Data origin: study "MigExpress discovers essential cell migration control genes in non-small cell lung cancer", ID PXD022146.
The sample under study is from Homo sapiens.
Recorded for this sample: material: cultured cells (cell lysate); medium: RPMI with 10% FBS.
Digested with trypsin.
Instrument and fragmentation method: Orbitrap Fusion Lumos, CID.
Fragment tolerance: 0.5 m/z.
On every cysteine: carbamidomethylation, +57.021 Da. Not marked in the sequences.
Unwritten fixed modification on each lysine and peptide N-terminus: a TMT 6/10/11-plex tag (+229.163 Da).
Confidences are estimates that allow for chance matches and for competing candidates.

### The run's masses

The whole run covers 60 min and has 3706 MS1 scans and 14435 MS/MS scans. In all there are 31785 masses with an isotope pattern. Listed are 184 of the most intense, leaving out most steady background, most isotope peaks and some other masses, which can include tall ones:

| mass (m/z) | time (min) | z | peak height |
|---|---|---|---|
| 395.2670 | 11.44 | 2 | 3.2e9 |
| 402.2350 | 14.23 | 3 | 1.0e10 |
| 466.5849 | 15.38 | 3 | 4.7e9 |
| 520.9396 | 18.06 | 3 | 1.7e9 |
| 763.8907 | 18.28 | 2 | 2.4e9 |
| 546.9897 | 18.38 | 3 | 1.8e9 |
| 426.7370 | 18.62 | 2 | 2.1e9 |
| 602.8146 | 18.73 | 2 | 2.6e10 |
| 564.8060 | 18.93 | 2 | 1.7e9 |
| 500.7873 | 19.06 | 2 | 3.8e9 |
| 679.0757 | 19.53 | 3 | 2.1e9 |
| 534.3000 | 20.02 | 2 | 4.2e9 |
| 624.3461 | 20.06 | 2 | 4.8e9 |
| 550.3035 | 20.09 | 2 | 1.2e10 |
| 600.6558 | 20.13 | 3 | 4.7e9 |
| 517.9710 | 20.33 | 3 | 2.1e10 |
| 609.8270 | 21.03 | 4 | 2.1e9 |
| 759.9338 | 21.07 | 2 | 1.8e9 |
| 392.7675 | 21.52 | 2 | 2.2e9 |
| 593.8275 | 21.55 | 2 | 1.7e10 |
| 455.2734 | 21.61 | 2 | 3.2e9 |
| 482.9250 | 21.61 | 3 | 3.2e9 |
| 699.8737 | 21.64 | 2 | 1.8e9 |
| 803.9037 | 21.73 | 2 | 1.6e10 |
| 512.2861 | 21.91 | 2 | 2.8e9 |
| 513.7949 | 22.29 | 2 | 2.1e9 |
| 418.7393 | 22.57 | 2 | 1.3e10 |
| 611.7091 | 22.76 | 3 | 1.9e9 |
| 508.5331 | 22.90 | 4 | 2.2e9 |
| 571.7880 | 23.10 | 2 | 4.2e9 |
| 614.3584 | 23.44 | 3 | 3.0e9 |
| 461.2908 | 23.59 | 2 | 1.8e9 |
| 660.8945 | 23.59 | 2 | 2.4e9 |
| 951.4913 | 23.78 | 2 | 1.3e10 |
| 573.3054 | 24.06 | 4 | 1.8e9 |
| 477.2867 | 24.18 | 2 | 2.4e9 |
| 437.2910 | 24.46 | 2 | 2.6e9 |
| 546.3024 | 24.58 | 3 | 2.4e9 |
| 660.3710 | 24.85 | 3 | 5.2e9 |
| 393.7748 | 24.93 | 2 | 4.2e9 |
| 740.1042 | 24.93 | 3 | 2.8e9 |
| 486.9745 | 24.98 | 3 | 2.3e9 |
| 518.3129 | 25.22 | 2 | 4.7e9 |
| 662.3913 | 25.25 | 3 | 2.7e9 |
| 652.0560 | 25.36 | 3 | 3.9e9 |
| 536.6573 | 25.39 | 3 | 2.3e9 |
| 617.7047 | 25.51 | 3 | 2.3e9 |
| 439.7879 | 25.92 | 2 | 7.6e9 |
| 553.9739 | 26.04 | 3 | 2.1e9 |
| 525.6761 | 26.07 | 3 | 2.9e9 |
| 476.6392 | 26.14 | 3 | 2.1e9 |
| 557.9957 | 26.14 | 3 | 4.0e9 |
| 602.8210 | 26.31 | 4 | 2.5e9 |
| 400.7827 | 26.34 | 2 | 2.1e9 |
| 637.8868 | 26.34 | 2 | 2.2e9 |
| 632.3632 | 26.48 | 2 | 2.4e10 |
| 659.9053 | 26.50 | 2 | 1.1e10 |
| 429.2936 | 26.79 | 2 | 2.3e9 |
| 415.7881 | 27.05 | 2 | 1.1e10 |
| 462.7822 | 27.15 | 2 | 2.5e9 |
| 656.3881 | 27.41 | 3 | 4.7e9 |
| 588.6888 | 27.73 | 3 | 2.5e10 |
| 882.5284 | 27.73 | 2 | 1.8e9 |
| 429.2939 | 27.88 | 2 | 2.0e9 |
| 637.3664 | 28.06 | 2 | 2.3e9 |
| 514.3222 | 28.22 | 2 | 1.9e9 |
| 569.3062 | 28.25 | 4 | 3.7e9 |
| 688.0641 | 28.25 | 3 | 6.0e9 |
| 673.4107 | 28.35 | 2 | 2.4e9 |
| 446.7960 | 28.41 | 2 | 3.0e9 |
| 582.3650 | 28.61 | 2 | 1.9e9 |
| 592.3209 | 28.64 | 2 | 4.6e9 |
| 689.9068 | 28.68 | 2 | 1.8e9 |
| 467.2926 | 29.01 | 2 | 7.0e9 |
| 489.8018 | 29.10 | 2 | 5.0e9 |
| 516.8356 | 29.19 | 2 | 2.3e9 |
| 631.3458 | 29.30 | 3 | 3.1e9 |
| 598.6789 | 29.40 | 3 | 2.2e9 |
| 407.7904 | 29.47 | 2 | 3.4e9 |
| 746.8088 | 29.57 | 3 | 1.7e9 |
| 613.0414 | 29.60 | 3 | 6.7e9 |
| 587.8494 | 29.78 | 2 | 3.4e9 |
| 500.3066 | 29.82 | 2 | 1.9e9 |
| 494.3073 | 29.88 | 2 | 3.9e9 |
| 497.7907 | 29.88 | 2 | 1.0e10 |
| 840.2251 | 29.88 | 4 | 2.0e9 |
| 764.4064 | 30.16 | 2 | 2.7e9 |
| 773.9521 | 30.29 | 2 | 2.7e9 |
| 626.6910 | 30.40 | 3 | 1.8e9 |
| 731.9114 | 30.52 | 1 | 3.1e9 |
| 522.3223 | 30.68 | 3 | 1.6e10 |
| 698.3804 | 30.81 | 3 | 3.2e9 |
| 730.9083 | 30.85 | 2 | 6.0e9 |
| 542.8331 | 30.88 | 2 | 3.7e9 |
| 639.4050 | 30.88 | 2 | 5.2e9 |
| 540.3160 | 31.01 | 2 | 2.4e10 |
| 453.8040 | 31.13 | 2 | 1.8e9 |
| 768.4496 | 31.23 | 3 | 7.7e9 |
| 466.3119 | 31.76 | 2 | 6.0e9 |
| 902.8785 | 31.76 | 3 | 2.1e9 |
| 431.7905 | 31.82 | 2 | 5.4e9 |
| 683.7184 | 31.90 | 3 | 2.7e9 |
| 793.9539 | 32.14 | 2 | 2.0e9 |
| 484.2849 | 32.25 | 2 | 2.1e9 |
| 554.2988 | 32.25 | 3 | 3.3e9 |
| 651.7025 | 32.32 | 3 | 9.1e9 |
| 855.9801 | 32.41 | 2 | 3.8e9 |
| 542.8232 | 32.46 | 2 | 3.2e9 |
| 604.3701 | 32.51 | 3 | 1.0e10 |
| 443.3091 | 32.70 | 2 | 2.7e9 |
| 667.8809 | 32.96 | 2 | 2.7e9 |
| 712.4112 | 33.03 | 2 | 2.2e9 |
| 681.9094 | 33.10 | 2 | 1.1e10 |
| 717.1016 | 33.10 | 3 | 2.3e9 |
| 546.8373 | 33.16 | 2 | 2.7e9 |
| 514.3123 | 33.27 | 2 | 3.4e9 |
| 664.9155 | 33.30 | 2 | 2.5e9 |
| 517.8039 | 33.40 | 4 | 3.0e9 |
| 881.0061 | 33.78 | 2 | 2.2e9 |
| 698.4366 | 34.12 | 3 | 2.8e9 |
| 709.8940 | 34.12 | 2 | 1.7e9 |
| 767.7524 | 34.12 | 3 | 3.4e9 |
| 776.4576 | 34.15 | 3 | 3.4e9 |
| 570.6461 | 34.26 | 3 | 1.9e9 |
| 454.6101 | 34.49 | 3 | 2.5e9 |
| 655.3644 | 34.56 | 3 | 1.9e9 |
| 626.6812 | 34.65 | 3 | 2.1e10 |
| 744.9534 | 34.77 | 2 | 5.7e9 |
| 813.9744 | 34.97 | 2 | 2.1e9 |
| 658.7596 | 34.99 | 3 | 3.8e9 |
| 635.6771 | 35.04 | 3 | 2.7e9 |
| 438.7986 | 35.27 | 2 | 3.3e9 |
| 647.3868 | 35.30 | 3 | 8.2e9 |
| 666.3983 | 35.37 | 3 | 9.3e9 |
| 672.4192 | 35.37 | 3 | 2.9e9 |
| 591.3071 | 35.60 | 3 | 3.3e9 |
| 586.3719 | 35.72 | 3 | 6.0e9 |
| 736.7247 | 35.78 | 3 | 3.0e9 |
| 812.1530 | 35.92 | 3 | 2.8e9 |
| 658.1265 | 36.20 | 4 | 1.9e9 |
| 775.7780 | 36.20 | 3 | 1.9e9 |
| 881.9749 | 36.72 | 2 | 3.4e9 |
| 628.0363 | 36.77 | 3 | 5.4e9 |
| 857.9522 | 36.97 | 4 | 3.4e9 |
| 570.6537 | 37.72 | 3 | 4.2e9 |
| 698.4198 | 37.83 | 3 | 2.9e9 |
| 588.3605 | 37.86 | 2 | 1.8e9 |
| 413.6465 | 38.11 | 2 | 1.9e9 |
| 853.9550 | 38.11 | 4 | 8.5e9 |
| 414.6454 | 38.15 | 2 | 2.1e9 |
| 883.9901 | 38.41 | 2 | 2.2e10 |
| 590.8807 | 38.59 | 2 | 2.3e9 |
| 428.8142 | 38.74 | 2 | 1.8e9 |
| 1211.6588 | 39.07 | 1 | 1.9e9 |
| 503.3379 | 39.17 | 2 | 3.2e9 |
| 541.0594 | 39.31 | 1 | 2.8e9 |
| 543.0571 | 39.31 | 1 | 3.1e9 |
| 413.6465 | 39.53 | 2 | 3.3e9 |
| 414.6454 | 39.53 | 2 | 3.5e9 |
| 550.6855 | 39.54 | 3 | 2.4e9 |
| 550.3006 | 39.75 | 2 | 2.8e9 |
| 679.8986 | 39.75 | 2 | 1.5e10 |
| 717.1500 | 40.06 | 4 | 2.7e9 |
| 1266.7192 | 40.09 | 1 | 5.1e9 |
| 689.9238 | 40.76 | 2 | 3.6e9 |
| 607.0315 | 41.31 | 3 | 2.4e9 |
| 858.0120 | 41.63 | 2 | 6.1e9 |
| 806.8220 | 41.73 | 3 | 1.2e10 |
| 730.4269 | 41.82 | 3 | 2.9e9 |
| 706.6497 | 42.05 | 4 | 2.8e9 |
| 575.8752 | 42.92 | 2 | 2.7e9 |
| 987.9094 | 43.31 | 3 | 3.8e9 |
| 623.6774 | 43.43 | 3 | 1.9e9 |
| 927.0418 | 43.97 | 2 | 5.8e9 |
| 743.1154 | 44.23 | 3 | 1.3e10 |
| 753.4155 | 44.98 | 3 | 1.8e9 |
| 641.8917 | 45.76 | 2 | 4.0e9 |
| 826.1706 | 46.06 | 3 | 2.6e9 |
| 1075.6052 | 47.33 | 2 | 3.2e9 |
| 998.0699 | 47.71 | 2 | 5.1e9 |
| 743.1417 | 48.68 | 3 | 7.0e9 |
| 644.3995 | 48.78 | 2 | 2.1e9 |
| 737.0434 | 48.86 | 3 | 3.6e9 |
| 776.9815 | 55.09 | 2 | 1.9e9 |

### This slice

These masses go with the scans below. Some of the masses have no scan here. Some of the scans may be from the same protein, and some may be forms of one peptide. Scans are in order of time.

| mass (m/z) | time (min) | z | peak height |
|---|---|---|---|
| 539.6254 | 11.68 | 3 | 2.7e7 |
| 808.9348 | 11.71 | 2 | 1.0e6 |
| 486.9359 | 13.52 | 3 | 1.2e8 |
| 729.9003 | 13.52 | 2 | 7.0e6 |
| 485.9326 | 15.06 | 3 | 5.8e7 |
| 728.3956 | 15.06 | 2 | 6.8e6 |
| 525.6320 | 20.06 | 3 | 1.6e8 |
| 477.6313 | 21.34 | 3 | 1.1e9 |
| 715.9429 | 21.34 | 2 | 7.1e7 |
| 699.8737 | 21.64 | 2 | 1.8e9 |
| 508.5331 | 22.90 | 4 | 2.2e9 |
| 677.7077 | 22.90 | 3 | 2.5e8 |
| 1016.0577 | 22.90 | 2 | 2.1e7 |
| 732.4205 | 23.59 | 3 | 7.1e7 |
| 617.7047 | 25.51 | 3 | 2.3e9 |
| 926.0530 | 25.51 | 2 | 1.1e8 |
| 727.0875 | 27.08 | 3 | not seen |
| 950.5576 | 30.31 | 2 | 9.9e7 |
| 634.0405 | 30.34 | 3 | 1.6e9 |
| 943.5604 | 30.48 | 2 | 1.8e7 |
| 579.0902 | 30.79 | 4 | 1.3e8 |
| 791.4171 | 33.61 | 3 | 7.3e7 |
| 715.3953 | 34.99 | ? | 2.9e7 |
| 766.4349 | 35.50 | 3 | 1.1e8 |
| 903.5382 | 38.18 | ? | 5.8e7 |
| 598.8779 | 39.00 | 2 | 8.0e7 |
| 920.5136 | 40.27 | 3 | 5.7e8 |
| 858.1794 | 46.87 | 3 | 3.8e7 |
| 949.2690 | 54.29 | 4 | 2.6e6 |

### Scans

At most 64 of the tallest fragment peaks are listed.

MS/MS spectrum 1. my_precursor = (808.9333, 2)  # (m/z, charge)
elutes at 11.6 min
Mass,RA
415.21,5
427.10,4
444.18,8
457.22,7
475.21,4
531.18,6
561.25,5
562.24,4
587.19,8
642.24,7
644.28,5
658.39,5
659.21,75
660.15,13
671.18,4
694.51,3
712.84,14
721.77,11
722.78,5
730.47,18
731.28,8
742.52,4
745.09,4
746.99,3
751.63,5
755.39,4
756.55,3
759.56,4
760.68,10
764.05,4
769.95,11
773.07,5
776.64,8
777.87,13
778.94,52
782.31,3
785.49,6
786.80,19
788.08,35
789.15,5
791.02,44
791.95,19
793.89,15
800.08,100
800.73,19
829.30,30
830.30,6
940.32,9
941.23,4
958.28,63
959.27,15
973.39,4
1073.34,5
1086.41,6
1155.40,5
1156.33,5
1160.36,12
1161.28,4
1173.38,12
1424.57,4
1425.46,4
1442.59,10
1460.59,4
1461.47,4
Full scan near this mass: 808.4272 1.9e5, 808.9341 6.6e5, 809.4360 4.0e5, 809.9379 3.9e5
What each peak is: 444.18 y4 | 531.18 y5 | 644.28 y6 | 829.30 y8 | 415.21 y8++ | 958.28 y9 | 1073.34 y10 | 1160.36 y11 | 457.22 b2 | 659.21 b4 | 788.08 b5 | 973.39 b7 | 1086.41 b8 | 1173.38 b9 | 1442.59 b12 | 721.77 b12++ | 427.10 y4-NH3 | 755.39 y7-NH3 | 940.32 y9-H2O | 642.24 b4-NH3 | 1155.40 b9-H2O | 1424.57 b12-H2O | 1425.46 b12-NH3 | 800.08 parent-H2O++ | 800.73 parent-NH3++ | 660.15 b4 isotope | 789.15 b5 isotope | 830.30 y8 isotope | 959.27 y9 isotope | 1161.28 y11 isotope
Match: ARSDEGQLSPATR
Confidence: 99%
Not ruled out: none found
Source protein: Plectin (PLEC, Q15149)

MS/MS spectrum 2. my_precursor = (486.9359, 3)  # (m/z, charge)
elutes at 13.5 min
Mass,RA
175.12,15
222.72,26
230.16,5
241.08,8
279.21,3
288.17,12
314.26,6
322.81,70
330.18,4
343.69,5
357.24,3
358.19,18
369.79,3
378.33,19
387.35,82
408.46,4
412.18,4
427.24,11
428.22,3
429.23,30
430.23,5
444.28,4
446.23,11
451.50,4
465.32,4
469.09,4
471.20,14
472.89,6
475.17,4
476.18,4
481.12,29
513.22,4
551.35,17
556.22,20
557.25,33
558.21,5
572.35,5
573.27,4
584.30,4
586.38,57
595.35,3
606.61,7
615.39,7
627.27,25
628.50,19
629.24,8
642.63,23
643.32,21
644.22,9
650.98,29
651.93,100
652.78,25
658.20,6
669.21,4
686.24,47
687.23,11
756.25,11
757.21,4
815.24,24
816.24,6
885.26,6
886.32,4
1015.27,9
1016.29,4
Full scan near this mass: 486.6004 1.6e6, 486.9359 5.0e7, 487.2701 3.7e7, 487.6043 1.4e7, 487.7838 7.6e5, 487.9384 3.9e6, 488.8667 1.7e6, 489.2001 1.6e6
What each peak is: 175.12 y1 | 288.17 y2 | 444.28 y3 | 222.72 y3++ | 322.81 y5++ | 387.35 y6++ | 551.35 y9++ | 358.19 b1 | 429.23 b2 | 557.25 b3 | 686.24 b4 | 815.24 b5 | 586.38 b8++ | 642.63 b9++ | 427.24 y3-NH3 | 556.22 y4-NH3 | 627.27 y5-NH3 | 378.33 y6-H2O++ | 412.18 b2-NH3 | 330.18 a1 | 481.12 parent-H2O+++ | 428.22 y3-NH3 isotope | 430.23 b2 isotope | 558.21 b3 isotope | 687.23 b4 isotope | 816.24 b5 isotope
Match: QAQEEAERLR
Confidence: 99%
Not ruled out: none found
Source protein: Plectin (PLEC, Q15149)

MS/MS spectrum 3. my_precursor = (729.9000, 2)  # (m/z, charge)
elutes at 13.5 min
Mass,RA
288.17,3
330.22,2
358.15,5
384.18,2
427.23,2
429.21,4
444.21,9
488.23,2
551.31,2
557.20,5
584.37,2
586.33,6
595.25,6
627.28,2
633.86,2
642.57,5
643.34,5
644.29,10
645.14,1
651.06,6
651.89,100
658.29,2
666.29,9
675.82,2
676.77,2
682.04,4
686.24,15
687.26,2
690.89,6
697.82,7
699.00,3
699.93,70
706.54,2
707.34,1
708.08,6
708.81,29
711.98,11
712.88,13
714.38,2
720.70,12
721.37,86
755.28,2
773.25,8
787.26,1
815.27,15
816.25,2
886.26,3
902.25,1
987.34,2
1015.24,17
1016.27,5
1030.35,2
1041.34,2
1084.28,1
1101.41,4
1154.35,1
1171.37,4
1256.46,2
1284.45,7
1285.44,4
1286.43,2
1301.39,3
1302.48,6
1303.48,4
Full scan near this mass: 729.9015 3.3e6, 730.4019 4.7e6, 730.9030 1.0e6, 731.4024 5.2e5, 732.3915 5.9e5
The same neutral mass as scan 2, at another charge and at about the same time. Recurring here: scan 2's b1, b2, b3, b4, b5, y2 and y3.
What each peak is: 288.17 y2 | 444.21 y3 | 644.29 y5 | 773.25 y6 | 1101.41 y9 | 358.15 b1 | 429.21 b2 | 557.20 b3 | 686.24 b4 | 815.27 b5 | 886.26 b6 | 1015.24 b7 | 1171.37 b8 | 1284.45 b9 | 755.28 y6-H2O | 330.22 a1 | 720.70 parent-H2O++ | 645.14 y5 isotope | 687.26 b4 isotope | 816.25 b5 isotope | 1016.27 b7 isotope | 1285.44 b9 isotope
Match: QAQEEAERLR
Confidence: 99%
Not ruled out: none found
Source protein: Plectin (PLEC, Q15149)

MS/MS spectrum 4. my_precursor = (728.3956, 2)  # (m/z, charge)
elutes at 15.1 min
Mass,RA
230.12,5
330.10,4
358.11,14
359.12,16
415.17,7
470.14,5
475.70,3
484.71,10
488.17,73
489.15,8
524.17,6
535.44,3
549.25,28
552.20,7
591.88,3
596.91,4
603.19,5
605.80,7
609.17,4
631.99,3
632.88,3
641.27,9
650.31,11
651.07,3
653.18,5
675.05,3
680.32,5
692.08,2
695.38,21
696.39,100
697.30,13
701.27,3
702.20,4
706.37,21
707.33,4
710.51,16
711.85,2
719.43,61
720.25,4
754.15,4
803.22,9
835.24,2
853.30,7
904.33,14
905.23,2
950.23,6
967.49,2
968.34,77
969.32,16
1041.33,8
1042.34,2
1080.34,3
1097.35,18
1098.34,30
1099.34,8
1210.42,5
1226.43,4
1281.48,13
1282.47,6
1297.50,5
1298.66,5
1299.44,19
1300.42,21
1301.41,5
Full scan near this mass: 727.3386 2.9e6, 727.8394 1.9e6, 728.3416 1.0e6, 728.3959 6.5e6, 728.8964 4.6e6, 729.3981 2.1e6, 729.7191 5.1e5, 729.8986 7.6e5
What each peak is: 359.12 y3 | 488.17 y4 | 603.19 y5 | 702.20 y6 | 803.22 y7 | 904.33 y8 | 1041.33 y9 | 1098.34 y10 | 358.11 b1 | 415.17 b2 | 552.20 b3 | 653.18 b4 | 754.15 b5 | 853.30 b6 | 968.34 b7 | 484.71 b7++ | 1097.35 b8 | 549.25 b8++ | 1210.42 b9 | 1281.48 b10 | 641.27 b10++ | 470.14 y4-H2O | 835.24 b6-H2O | 330.10 a1 | 524.17 a3 | 719.43 parent-H2O++ | 489.15 y4 isotope | 905.23 y8 isotope | 969.32 b7 isotope | 1042.34 y9 isotope | 1099.34 y10 isotope | 1282.47 b10 isotope
Match: QGHTTVDELAR
Confidence: 99%
Not ruled out: none found
Source protein: Plectin (PLEC, Q15149)

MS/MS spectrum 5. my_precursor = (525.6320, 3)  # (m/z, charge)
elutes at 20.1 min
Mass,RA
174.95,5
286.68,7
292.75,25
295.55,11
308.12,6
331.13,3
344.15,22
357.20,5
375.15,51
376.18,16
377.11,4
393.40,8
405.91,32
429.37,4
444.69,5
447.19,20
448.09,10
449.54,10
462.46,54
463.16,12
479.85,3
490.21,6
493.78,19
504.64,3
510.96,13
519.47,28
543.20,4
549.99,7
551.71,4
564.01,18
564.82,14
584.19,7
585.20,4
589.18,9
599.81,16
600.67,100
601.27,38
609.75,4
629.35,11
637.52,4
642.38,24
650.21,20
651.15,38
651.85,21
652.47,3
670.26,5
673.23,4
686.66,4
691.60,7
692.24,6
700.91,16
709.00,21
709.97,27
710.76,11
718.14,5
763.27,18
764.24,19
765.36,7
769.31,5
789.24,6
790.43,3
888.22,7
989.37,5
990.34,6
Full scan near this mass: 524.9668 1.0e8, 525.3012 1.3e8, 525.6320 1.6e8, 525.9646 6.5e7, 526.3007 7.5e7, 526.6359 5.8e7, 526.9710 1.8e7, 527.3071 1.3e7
What each peak is: 375.15 y3 | 490.21 y4 | 589.18 y5 | 444.69 y8++ | 344.15 b4++ | 429.37 b6++ | 600.67 b9++ | 651.15 b10++ | 700.91 b11++ | 357.20 y3-H2O | 642.38 b10-H2O++ | 376.18 y3 isotope
Match: SVRDVAEVDTVR
Confidence: 99%
Not ruled out: none found
Source protein: Plectin (PLEC, Q15149)

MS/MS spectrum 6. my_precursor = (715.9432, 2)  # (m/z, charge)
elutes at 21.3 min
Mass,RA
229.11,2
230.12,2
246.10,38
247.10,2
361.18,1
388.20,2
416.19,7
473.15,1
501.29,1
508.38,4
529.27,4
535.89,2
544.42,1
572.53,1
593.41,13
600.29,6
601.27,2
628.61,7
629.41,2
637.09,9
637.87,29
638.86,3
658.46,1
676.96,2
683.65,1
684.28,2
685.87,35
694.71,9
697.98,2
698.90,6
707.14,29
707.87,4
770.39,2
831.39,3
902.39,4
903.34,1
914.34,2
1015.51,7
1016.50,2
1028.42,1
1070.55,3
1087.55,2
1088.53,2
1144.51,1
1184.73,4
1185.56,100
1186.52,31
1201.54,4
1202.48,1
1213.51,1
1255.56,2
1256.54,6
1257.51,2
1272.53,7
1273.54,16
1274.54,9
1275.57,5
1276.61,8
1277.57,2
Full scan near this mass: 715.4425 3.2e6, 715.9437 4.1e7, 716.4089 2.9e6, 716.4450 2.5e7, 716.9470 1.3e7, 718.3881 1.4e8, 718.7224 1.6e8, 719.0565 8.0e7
What each peak is: 246.10 y2 | 831.39 y5 | 902.39 y6 | 1015.51 y7 | 508.38 y7++ | 416.19 b2 | 529.27 b3 | 600.29 b4 | 1070.55 b6 | 1185.56 b7 | 593.41 b7++ | 1256.54 b8 | 388.20 a2 | 707.14 parent-H2O++ | 601.27 b4 isotope | 903.34 y6 isotope | 1016.50 y7 isotope | 1186.52 b7 isotope | 1257.51 b8 isotope
Match: GELALKDAR
Confidence: 99%
Not ruled out: none found
Source protein: Keratin, type II cytoskeletal 7 (KRT7, P08729) (or a close relative)

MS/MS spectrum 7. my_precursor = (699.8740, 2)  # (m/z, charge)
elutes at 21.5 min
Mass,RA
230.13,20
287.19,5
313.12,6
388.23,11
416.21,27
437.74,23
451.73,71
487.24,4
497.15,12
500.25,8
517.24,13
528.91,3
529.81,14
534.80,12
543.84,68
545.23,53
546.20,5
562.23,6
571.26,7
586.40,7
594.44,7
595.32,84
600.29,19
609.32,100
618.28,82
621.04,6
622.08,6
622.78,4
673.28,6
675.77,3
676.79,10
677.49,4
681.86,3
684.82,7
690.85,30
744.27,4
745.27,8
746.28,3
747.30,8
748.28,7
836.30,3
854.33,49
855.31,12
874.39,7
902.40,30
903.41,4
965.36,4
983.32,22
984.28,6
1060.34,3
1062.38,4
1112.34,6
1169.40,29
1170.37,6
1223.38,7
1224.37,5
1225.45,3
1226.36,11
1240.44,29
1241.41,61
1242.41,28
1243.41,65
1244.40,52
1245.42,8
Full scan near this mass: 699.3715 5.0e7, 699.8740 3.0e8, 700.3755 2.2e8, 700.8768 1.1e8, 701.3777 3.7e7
What each peak is: 313.12 y2 | 497.15 y4 | 854.33 y5 | 983.32 y6 | 1112.34 y7 | 287.19 b1 | 416.21 b2 | 545.23 b3 | 902.40 b4 | 451.73 b4++ | 500.25 b5++ | 543.84 b6++ | 609.32 b7++ | 836.30 y5-H2O | 965.36 y6-H2O | 388.23 a2 | 517.24 a3 | 874.39 a4 | 690.85 parent-H2O++ | 546.20 b3 isotope | 855.31 y5 isotope | 903.41 b4 isotope | 984.28 y6 isotope
Match: GEEKPSMY
Confidence: 99%
Not ruled out: none found
Source protein: Proteasome activator complex subunit 2 (PSME2, Q9UL46)

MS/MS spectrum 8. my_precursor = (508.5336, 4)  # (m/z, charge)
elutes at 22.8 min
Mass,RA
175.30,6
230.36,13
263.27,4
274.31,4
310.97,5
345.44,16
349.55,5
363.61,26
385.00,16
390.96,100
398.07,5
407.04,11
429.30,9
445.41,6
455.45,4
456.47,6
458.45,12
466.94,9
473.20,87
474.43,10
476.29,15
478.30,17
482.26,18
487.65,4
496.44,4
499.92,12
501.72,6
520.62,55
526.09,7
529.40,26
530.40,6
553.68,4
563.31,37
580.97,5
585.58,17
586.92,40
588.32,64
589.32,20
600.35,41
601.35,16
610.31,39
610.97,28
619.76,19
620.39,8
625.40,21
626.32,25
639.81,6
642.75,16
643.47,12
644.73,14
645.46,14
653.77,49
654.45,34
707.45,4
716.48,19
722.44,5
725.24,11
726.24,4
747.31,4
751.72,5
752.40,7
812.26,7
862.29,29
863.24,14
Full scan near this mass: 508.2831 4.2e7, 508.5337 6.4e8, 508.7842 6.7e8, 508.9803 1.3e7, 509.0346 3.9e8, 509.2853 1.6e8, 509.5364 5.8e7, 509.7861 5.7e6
What each peak is: 175.30 y1 | 274.31 y2 | 473.20 y4 | 588.32 y5 | 725.24 y6 | 812.26 y7 | 407.04 y7++ | 585.58 y8++ | 390.96 y8+++ | 642.75 y9++ | 716.48 y10++ | 458.45 b2 | 529.40 b3 | 600.35 b4 | 747.31 b5 | 862.29 b6 | 610.31 b7++ | 653.77 b8++ | 722.44 b9++ | 482.26 b9+++ | 520.62 b10+++ | 586.92 b12+++ | 345.44 y3 or b1 | 563.31 y13+++ or b11+++ | 530.40 b3 isotope | 589.32 y5 isotope | 601.35 b4 isotope | 726.24 y6 isotope | 863.24 b6 isotope
Match: DLAAFDKSHDQAVR
Confidence: 99%
Not ruled out: none found
Source protein: Leukotriene A-4 hydrolase (LTA4H, P09960)

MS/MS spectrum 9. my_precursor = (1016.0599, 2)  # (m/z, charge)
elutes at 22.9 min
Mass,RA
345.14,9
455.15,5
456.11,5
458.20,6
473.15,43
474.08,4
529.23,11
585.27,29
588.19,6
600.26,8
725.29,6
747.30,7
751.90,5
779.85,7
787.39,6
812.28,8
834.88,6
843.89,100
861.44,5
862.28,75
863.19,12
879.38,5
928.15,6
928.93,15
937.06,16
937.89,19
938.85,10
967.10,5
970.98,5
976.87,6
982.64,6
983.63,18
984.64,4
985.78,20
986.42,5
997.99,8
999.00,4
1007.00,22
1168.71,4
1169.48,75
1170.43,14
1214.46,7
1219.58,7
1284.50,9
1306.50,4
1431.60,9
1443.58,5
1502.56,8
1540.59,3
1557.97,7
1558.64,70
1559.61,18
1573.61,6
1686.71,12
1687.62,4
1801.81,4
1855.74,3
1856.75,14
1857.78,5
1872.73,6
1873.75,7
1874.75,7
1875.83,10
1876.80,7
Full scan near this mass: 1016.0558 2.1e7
Same neutral mass as scan 8, in a different charge state and at about the same time. Shared peaks include that scan's b4, b5, b6, y4, y5, y6, y7 and y8++.
What each peak is: 473.15 y4 | 588.19 y5 | 725.29 y6 | 812.28 y7 | 1169.48 y8 | 585.27 y8++ | 1284.50 y9 | 1431.60 y10 | 1502.56 y11 | 751.90 y11++ | 1573.61 y12 | 787.39 y12++ | 458.20 b2 | 529.23 b3 | 600.26 b4 | 747.30 b5 | 862.28 b6 | 1219.58 b7 | 1306.50 b8 | 1443.58 b9 | 1558.64 b10 | 779.85 b10++ | 879.38 b12++ | 1856.75 b13 | 928.93 b13++ | 455.15 y4-H2O | 456.11 y4-NH3 | 1540.59 b10-H2O | 345.14 y3 or b1 | 843.89 y13++ or b11++ | 1686.71 b11 or y13 | 1007.00 parent-H2O++ | 474.08 y4 isotope | 863.19 b6 isotope | 1170.43 y8 isotope | 1559.61 b10 isotope | 1857.78 b13 isotope
Match: DLAAFDKSHDQAVR
Confidence: 99%
Not ruled out: none found
Source protein: Leukotriene A-4 hydrolase (LTA4H, P09960)

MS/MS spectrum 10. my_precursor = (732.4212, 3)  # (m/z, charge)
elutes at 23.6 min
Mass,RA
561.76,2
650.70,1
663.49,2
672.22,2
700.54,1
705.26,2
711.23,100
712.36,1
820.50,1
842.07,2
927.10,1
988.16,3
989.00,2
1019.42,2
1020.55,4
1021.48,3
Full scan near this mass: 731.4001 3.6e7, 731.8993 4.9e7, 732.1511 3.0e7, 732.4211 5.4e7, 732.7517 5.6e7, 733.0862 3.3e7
What each peak is: 663.49 b8++ | 561.76 b9+++
Match: IVNPKGEEKPSM(ox)Y
Confidence: 90%
Not ruled out: none found
Source protein: Proteasome activator complex subunit 2 (PSME2, Q9UL46)

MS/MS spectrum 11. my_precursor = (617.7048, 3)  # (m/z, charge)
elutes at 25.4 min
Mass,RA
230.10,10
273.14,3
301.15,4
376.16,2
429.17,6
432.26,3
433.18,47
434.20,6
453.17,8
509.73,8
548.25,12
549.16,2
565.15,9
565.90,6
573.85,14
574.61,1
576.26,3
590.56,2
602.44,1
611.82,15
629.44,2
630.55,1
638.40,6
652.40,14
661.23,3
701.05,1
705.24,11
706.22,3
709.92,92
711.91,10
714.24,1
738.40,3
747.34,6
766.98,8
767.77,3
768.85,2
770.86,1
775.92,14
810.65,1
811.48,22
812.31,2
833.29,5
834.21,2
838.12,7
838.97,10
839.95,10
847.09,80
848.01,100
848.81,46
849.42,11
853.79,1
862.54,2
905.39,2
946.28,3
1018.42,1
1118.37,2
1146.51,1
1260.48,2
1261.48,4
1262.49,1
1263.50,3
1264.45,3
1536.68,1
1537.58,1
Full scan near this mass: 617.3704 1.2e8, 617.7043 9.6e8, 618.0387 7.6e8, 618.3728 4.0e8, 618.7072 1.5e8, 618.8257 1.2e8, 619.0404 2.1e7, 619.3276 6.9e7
What each peak is: 376.16 y1 | 433.18 y2 | 548.25 y3 | 905.39 y4 | 453.17 y4++ | 509.73 y5++ | 573.85 y6++ | 638.40 y7++ | 711.91 y8++ | 775.92 y9++ | 301.15 b1 | 429.17 b2 | 576.26 b3 | 705.24 b4 | 833.29 b5 | 946.28 b6 | 652.40 b7++ | 709.92 b8++ | 738.40 b9++ | 766.98 y9-H2O++ | 273.14 a1 | 565.15 y6-H2O++ or y6-NH3++ | 611.82 parent-H2O+++ | 434.20 y2 isotope | 549.16 y3 isotope | 706.22 b4 isotope | 834.21 b5 isotope
Match: AQFEQLKDGK
Confidence: 99%
Not ruled out: none found
Source protein: Plectin (PLEC, Q15149)

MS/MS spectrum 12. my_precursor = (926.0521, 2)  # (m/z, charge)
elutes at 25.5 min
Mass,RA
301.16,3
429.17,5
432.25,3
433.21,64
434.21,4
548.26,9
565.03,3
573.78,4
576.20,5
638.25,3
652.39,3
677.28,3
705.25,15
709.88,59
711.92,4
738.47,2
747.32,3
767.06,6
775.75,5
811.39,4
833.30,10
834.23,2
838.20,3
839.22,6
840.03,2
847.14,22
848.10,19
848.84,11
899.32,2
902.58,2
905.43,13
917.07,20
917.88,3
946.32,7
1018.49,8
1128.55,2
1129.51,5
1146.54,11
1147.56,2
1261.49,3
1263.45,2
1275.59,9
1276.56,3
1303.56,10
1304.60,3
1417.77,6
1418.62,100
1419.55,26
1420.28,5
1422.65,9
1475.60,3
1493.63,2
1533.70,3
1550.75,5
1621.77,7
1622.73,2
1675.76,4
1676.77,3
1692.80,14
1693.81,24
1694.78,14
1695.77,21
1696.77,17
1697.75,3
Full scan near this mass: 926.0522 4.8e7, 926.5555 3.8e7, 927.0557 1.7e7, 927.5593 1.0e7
Same neutral mass as scan 11, at another charge and at about the same time. Recurring here: scan 11's b6, b8++, y2, y4, y6++, y7++, y8++ and y9++.
What each peak is: 433.21 y2 | 905.43 y4 | 1018.49 y5 | 1146.54 y6 | 573.78 y6++ | 1275.59 y7 | 638.25 y7++ | 1422.65 y8 | 711.92 y8++ | 1550.75 y9 | 775.75 y9++ | 301.16 b1 | 429.17 b2 | 576.20 b3 | 705.25 b4 | 833.30 b5 | 946.32 b6 | 1303.56 b7 | 1418.62 b8 | 709.88 b8++ | 1475.60 b9 | 1128.55 y6-H2O | 1129.51 y6-NH3 | 1533.70 y9-NH3 | 677.28 a4 | 548.26 y3 or a3 | 917.07 parent-H2O++ | 434.21 y2 isotope | 834.23 b5 isotope | 1147.56 y6 isotope | 1276.56 y7 isotope | 1304.60 b7 isotope | 1419.55 b8 isotope
Match: AQFEQLKDGK
Confidence: 99%
Not ruled out: none found
Source protein: Plectin (PLEC, Q15149)

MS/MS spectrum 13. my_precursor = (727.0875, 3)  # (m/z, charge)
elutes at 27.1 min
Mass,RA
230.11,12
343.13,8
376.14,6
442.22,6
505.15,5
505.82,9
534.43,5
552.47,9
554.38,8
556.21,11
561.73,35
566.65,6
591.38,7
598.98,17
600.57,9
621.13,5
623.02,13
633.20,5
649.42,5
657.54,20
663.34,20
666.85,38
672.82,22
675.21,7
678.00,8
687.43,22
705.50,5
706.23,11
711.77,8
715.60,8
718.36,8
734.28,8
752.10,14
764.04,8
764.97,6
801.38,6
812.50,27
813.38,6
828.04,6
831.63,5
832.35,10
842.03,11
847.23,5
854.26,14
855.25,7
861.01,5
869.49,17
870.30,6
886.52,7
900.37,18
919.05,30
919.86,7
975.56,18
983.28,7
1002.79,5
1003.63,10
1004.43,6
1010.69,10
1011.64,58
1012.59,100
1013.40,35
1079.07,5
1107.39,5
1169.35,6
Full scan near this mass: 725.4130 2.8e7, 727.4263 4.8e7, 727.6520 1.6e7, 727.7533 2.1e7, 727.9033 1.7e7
Against scan 7, the neutral mass is about 780.51 Da heavier. Recurring here: that scan's y5 and y6. Moved by the same mass, divided by the ion's charge: that scan's b4++ to 842.03 (b9++ here).
What each peak is: 854.26 y5 | 983.28 y6 | 1169.35 y8 | 764.04 y9++ | 812.50 y10++ | 869.49 y11++ | 919.05 y12++ | 343.13 b1 | 442.22 b2 | 556.21 b3 | 1010.69 b5 | 505.82 b5++ | 534.43 b6++ | 598.98 b7++ | 663.34 b8++ | 842.03 b9++ | 561.73 b9+++ | 623.02 b11+++ | 666.85 b12+++ | 855.25 y5 isotope
Match: IVNPKGEEKPSMY
Confidence: 99%
Not ruled out: none found
Source protein: Proteasome activator complex subunit 2 (PSME2, Q9UL46)

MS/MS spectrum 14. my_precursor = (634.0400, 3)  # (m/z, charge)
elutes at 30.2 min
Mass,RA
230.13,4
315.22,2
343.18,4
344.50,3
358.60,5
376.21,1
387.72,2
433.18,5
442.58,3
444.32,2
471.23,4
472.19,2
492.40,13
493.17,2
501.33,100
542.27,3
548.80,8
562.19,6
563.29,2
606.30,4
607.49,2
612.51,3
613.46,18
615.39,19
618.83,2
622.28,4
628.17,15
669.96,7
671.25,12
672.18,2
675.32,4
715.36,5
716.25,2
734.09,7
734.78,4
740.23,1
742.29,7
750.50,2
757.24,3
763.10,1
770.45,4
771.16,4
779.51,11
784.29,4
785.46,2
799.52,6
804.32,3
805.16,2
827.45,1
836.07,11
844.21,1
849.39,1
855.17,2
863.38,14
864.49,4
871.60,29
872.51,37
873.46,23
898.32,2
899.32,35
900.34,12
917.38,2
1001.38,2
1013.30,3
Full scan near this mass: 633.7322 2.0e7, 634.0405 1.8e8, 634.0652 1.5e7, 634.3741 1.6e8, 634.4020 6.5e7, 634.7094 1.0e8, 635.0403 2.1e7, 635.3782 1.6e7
What each peak is: 444.32 y5++ | 501.33 y6++ | 615.39 y8++ | 715.36 y10++ | 779.51 y11++ | 343.18 b1 | 471.23 b2 | 542.27 b3 | 671.25 b4 | 899.32 b6 | 799.52 b10++ | 863.38 b11++ | 628.17 parent-H2O+++ | 672.18 b4 isotope | 900.34 b6 isotope
Match: LQAEIDNIKNQR
Confidence: 99%
Not ruled out: none found
Source protein: Keratin, type II cytoskeletal 7 (KRT7, P08729) (or a close relative)

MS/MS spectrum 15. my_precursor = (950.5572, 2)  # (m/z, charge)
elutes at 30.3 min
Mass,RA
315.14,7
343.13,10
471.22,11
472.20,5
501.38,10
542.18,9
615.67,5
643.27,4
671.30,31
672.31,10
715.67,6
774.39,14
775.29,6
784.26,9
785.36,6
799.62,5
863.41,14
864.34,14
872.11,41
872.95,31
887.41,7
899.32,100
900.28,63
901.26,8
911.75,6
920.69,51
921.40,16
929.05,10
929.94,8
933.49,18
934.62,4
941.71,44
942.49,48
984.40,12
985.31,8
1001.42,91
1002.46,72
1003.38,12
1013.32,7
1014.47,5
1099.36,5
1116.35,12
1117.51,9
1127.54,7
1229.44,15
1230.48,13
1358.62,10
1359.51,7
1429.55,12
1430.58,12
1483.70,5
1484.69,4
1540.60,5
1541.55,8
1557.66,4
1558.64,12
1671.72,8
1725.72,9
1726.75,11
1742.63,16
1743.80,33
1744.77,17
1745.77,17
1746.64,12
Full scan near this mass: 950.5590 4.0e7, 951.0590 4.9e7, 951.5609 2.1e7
Same neutral mass as scan 14, at another charge and at about the same time. Shared peaks include that scan's b1, b2, b3, b4, b6, b11++ and y6++.
What each peak is: 774.39 y4 | 887.41 y5 | 1001.42 y6 | 501.38 y6++ | 1116.35 y7 | 1229.44 y8 | 1358.62 y9 | 1429.55 y10 | 1557.66 y11 | 343.13 b1 | 471.22 b2 | 542.18 b3 | 671.30 b4 | 784.26 b5 | 899.32 b6 | 1013.32 b7 | 1483.70 b9 | 1725.72 b11 | 863.41 b11++ | 984.40 y6-NH3 | 1099.36 y7-NH3 | 1540.60 y11-NH3 | 315.14 a1 | 643.27 a4 | 941.71 parent-H2O++ | 942.49 parent-NH3++ | 472.20 b2 isotope | 672.31 b4 isotope | 775.29 y4 isotope | 900.28 b6 isotope | 985.31 y6-NH3 isotope | 1002.46 y6 isotope | 1014.47 b7 isotope | 1117.51 y7 isotope | 1230.48 y8 isotope | 1359.51 y9 isotope | 1430.58 y10 isotope | 1484.69 b9 isotope | 1726.75 b11 isotope
Match: LQAEIDNIKNQR
Confidence: 99%
Not ruled out: none found
Source protein: Keratin, type II cytoskeletal 7 (KRT7, P08729) (or a close relative)

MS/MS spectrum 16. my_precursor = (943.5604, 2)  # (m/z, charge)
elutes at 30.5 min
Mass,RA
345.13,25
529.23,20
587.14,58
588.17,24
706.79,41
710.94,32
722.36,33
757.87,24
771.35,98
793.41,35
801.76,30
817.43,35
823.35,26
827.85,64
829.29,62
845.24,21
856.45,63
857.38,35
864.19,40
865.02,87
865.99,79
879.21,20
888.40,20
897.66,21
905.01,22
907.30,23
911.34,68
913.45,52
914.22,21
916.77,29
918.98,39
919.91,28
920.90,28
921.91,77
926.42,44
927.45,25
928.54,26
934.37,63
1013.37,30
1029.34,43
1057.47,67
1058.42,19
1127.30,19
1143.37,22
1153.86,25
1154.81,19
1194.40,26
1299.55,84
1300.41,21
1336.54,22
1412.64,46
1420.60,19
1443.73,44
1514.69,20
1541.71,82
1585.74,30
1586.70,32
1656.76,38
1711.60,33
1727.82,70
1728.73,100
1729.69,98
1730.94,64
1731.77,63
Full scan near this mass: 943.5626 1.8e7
What each peak is: 345.13 y3 | 587.14 y5 | 829.29 y7 | 1029.34 y9 | 1443.73 y11 | 722.36 y11++ | 1514.69 y12 | 757.87 y12++ | 1585.74 y13 | 793.41 y13++ | 928.54 b6 | 1057.47 b7 | 529.23 b7++ | 1299.55 b9 | 1412.64 b10 | 706.79 b10++ | 1541.71 b11 | 771.35 b11++ | 827.85 b12++ | 856.45 b13++ | 911.34 b6-NH3 | 934.37 parent-H2O++ | 588.17 y5 isotope | 1058.42 b7 isotope | 1300.41 b9 isotope | 1586.70 y13 isotope
Match: AAAGKAELELELGR
Confidence: 99%
Not ruled out: none found
Source protein: Plectin (PLEC, Q15149)

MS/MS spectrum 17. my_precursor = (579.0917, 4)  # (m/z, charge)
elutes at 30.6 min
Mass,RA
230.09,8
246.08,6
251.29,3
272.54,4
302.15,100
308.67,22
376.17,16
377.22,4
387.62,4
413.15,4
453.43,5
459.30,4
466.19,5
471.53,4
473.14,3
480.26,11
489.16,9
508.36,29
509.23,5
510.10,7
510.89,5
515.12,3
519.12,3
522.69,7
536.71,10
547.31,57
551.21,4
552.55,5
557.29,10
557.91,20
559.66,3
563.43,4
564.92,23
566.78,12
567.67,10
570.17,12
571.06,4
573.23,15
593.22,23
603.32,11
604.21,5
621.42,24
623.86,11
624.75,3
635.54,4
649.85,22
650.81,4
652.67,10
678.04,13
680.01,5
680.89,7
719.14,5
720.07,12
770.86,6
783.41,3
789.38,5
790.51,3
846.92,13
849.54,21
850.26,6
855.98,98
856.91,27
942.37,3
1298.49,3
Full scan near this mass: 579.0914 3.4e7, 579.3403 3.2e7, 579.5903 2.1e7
What each peak is: 376.17 y1 | 603.32 y3 | 302.15 y3++ | 564.92 y8++ | 621.42 y9++ | 678.04 y10++ | 849.54 y14++ | 566.78 y14+++ | 251.29 b2++ | 308.67 b3++ | 480.26 b7++ | 536.71 b8++ | 593.22 b9++ | 649.85 b10++ | 855.98 b14++ | 942.37 b7-NH3 | 846.92 b14-H2O++ | 508.36 y7++ or y12-H2O+++ | 377.22 y1 isotope | 604.21 y3 isotope
Match: RDDGTGQLLLPLSDARK
Confidence: 99%
Not ruled out: none found
Source protein: Plectin (PLEC, Q15149)

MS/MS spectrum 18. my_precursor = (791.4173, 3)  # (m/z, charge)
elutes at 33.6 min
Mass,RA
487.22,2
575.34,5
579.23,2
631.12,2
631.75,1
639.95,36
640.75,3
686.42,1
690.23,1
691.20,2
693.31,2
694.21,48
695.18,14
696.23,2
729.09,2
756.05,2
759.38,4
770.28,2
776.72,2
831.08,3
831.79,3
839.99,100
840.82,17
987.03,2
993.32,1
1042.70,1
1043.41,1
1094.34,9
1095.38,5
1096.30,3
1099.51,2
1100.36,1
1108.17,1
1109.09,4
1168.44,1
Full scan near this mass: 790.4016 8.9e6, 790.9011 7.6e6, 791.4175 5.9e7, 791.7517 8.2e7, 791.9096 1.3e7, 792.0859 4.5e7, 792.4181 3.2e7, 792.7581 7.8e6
What each peak is: 575.34 y9++ | 639.95 y10++ | 839.99 y14++ | 694.21 b4 | 1094.34 b8 | 1099.51 b17++ | 695.18 b4 isotope | 1095.38 b8 isotope
Match: SYVDPSTDERLSYTQLLR
Confidence: 90%
Not ruled out: none found
Source protein: Plectin (PLEC, Q15149)

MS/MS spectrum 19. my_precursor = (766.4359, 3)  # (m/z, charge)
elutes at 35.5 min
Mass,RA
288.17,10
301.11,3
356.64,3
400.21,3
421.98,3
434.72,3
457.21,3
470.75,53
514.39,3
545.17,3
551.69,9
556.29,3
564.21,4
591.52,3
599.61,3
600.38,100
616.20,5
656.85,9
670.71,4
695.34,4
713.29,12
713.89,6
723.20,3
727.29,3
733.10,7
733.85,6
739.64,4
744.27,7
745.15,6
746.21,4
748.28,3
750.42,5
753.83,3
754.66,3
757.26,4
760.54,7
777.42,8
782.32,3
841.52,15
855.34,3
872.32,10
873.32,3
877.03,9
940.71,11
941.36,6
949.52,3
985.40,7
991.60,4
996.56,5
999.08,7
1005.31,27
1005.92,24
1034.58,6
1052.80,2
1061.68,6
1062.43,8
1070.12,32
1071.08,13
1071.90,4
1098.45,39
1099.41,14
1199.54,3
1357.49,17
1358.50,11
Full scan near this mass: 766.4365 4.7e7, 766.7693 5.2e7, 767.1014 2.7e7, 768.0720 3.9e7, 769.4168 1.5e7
What each peak is: 288.17 y2 | 545.17 y4 | 616.20 y5 | 744.27 y6 | 872.32 y7 | 985.40 y8 | 1098.45 y9 | 1357.49 y12 | 949.52 y17++ | 999.08 y18++ | 301.11 b1 | 400.21 b2 | 457.21 b3 | 556.29 b4 | 356.64 b5++ | 470.75 b7++ | 1199.54 b10 | 600.38 b10++ | 656.85 b11++ | 713.29 b12++ | 777.42 b13++ | 841.52 b14++ | 877.03 b15++ | 1005.31 b17++ | 1062.43 b18++ | 727.29 y6-NH3 | 855.34 y7-NH3 | 695.34 b5-NH3 | 873.32 y7 isotope | 1099.41 y9 isotope | 1358.50 y12 isotope
Match: AVGVRLDSGDLLQQAQEIR
Confidence: 99%
Not ruled out: none found
Source protein: Nicotinate phosphoribosyltransferase (NAPRT, Q6XQN6)

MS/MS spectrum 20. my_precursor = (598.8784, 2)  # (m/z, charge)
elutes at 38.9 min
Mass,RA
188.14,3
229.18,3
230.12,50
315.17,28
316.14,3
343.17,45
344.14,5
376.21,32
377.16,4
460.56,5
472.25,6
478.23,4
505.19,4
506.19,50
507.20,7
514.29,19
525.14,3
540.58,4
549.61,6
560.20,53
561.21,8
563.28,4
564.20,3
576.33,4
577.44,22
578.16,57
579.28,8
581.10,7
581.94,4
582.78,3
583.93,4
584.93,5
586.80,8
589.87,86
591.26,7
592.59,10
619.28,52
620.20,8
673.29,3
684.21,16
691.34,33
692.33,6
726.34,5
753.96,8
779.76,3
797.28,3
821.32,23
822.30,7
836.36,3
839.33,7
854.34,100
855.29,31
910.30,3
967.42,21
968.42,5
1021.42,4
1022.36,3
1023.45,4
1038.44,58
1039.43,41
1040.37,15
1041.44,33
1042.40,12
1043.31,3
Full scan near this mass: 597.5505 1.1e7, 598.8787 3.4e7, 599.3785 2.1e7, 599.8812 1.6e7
What each peak is: no assignments
Match: none found

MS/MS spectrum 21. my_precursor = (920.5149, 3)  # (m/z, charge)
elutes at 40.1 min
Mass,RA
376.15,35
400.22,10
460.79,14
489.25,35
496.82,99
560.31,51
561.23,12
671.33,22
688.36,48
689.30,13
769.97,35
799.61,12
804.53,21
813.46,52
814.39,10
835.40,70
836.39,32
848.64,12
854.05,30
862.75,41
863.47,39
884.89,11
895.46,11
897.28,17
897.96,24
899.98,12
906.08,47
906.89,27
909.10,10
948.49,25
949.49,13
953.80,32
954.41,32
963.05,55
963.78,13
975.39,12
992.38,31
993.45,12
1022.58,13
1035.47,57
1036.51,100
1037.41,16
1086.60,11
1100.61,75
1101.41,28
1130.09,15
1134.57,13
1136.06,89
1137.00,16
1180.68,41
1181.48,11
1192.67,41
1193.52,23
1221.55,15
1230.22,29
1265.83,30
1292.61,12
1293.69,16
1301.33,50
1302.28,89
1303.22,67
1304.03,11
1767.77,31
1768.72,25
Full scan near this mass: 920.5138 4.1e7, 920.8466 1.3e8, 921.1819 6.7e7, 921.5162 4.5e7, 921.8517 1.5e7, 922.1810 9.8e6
What each peak is: 376.15 y1 | 489.25 y2 | 560.31 y3 | 688.36 y4 | 835.40 y5 | 948.49 y6 | 1035.47 y7 | 1134.57 y8 | 1221.55 y9 | 1767.77 y14 | 884.89 y14++ | 1130.09 y18++ | 1180.68 y19++ | 1230.22 y20++ | 400.22 b2 | 992.38 b7 | 496.82 b7++ | 769.97 b12++ | 813.46 b13++ | 862.75 b14++ | 963.05 b16++ | 1036.51 b17++ | 1100.61 b18++ | 1136.06 b19++ | 1192.67 b20++ | 671.33 y4-NH3 | 975.39 b7-NH3 | 804.53 b13-H2O++ | 854.05 b14-H2O++ | 897.28 b15-H2O++ | 561.23 y3 isotope | 689.30 y4 isotope | 836.39 y5 isotope | 949.49 y6 isotope | 993.45 b7 isotope | 1768.72 y14 isotope
Match: AVTGYRDPYTGQSVSLFQALK
Confidence: 99%
Not ruled out: none found
Source protein: Plectin (PLEC, Q15149)

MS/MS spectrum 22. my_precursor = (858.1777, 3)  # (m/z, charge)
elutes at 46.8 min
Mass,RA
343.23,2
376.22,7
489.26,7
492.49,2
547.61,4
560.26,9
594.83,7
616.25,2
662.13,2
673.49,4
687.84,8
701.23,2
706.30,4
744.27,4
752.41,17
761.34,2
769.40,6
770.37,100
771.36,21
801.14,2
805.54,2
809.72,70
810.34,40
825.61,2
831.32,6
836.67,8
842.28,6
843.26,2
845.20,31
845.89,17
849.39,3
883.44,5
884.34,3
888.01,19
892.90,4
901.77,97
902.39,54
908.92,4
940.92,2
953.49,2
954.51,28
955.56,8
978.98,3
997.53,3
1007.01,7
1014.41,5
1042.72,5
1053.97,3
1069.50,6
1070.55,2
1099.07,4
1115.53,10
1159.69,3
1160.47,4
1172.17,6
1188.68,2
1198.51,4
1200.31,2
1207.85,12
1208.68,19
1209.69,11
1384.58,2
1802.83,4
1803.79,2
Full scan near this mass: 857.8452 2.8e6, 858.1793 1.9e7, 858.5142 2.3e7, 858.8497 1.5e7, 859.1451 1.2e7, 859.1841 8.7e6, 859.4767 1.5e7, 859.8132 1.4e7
What each peak is: 376.22 y1 | 489.26 y2 | 560.26 y3 | 673.49 y4 | 770.37 y5 | 883.44 y6 | 954.51 y7 | 1069.50 y8 | 1198.51 y9 | 1384.58 y10 | 978.98 y13++ | 1115.53 y15++ | 343.23 b1 | 616.25 b3 | 744.27 b4 | 831.32 b5 | 1188.68 b6 | 594.83 b6++ | 687.84 b7++ | 809.72 b9++ | 845.20 b10++ | 1802.83 b11 | 901.77 b11++ | 1007.01 b13++ | 1042.72 b14++ | 1099.07 b15++ | 892.90 b11-H2O++ | 752.41 b8++ or y5-H2O | 771.36 y5 isotope | 884.34 y6 isotope | 955.56 y7 isotope | 1070.55 y8 isotope | 1803.79 b11 isotope
Match: LCIQSKWEDAIPLALK
Confidence: 99%
Not ruled out: none found
Source protein: Leukotriene A-4 hydrolase (LTA4H, P09960)

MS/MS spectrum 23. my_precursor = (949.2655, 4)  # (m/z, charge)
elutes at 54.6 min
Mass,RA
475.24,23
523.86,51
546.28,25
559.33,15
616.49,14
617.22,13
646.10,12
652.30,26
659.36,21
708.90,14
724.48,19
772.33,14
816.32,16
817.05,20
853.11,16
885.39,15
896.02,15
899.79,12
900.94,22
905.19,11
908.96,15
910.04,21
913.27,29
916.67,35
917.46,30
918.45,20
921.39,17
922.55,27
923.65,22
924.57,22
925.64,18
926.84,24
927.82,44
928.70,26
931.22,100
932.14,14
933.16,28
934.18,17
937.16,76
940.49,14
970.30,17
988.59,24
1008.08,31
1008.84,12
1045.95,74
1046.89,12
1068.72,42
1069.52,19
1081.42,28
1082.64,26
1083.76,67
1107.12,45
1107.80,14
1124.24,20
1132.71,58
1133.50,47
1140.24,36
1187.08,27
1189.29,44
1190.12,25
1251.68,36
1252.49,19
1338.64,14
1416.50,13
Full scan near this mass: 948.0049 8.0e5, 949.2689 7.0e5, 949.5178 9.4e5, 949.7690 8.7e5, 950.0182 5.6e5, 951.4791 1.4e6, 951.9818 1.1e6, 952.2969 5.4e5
What each peak is: 475.24 y2 | 546.28 y3 | 659.36 y4 | 724.48 y11++ | 988.59 y16++ | 1068.72 y17++ | 1132.71 y18++ | 1189.29 y19++ | 1338.64 y22++ | 916.67 y23+++ | 940.49 y24+++ | 523.86 b8++ | 1081.42 b18++ | 1251.68 b21++ | 970.30 b25+++ | 1008.08 b26+++ | 1045.95 b27+++ | 1107.12 b29+++ | 1140.24 b30+++
Match: GIEACTNAADALLQCMNVALRPGHDLLLAVK isolated at M+1
Confidence: 98%
Not ruled out: none found
Source protein: Exocyst complex component 1 (EXOC1, Q9NV70)

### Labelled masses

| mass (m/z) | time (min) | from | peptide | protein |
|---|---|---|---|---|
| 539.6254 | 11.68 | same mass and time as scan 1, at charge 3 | ARSDEGQLSPATR | PLEC |
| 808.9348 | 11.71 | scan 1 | ARSDEGQLSPATR | PLEC |
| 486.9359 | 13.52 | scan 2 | QAQEEAERLR | PLEC |
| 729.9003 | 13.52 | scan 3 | QAQEEAERLR | PLEC |
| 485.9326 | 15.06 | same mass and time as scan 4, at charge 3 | QGHTTVDELAR | PLEC |
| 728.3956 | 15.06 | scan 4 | QGHTTVDELAR | PLEC |
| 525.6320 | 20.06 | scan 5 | SVRDVAEVDTVR | PLEC |
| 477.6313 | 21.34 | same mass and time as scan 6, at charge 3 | GELALKDAR | KRT7 (or a close relative) |
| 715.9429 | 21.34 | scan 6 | GELALKDAR | KRT7 (or a close relative) |
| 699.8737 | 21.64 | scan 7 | GEEKPSMY | PSME2 |
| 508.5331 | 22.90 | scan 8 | DLAAFDKSHDQAVR | LTA4H |
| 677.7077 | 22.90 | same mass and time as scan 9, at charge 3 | DLAAFDKSHDQAVR | LTA4H |
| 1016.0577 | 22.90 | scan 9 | DLAAFDKSHDQAVR | LTA4H |
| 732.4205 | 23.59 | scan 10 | IVNPKGEEKPSM(ox)Y | PSME2 |
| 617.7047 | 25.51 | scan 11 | AQFEQLKDGK | PLEC |
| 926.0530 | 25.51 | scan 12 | AQFEQLKDGK | PLEC |
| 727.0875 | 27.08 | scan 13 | IVNPKGEEKPSMY | PSME2 |
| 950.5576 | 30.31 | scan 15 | LQAEIDNIKNQR | KRT7 (or a close relative) |
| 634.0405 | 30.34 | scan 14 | LQAEIDNIKNQR | KRT7 (or a close relative) |
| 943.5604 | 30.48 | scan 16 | AAAGKAELELELGR | PLEC |
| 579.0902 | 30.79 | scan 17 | RDDGTGQLLLPLSDARK | PLEC |
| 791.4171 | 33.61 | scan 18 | SYVDPSTDERLSYTQLLR | PLEC |
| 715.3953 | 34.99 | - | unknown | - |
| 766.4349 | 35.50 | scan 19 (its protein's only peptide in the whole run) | AVGVRLDSGDLLQQAQEIR | NAPRT (rests on one peptide) |
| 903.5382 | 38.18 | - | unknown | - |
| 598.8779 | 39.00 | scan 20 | unknown | - |
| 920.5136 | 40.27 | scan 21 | AVTGYRDPYTGQSVSLFQALK | PLEC |
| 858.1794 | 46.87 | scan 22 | LCIQSKWEDAIPLALK | LTA4H |
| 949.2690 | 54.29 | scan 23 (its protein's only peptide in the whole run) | GIEACTNAADALLQCMNVALRPGHDLLLAVK isolated at M+1 | EXOC1 (rests on one peptide) |

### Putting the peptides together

- Scans 1, 2, 3, 4, 5, 11, 12, 16, 17, 18 and 21: 9 peptides of Plectin (PLEC, Q15149). These scans cover residues 712-724, 1628-1637, 2074-2087, 2811-2821, 3143-3154, 3238-3258, 3463-3472, 3982-3999 and 4003-4019 of its 4684 residues.
- Scans 6, 14 and 15: 2 peptides of Keratin, type II cytoskeletal 7 (KRT7, P08729). These scans cover residues 318-329 and 343-351 of its 469 residues. 1 of the peptides could also come from a close relative.
- Scans 7, 10 and 13: 2 peptides of Proteasome activator complex subunit 2 (PSME2, Q9UL46). These scans cover residues 227-239 of its 239 residues.
- Scans 8, 9 and 22: 2 peptides of Leukotriene A-4 hydrolase (LTA4H, P09960). These scans cover residues 542-557 and 574-587 of its 611 residues.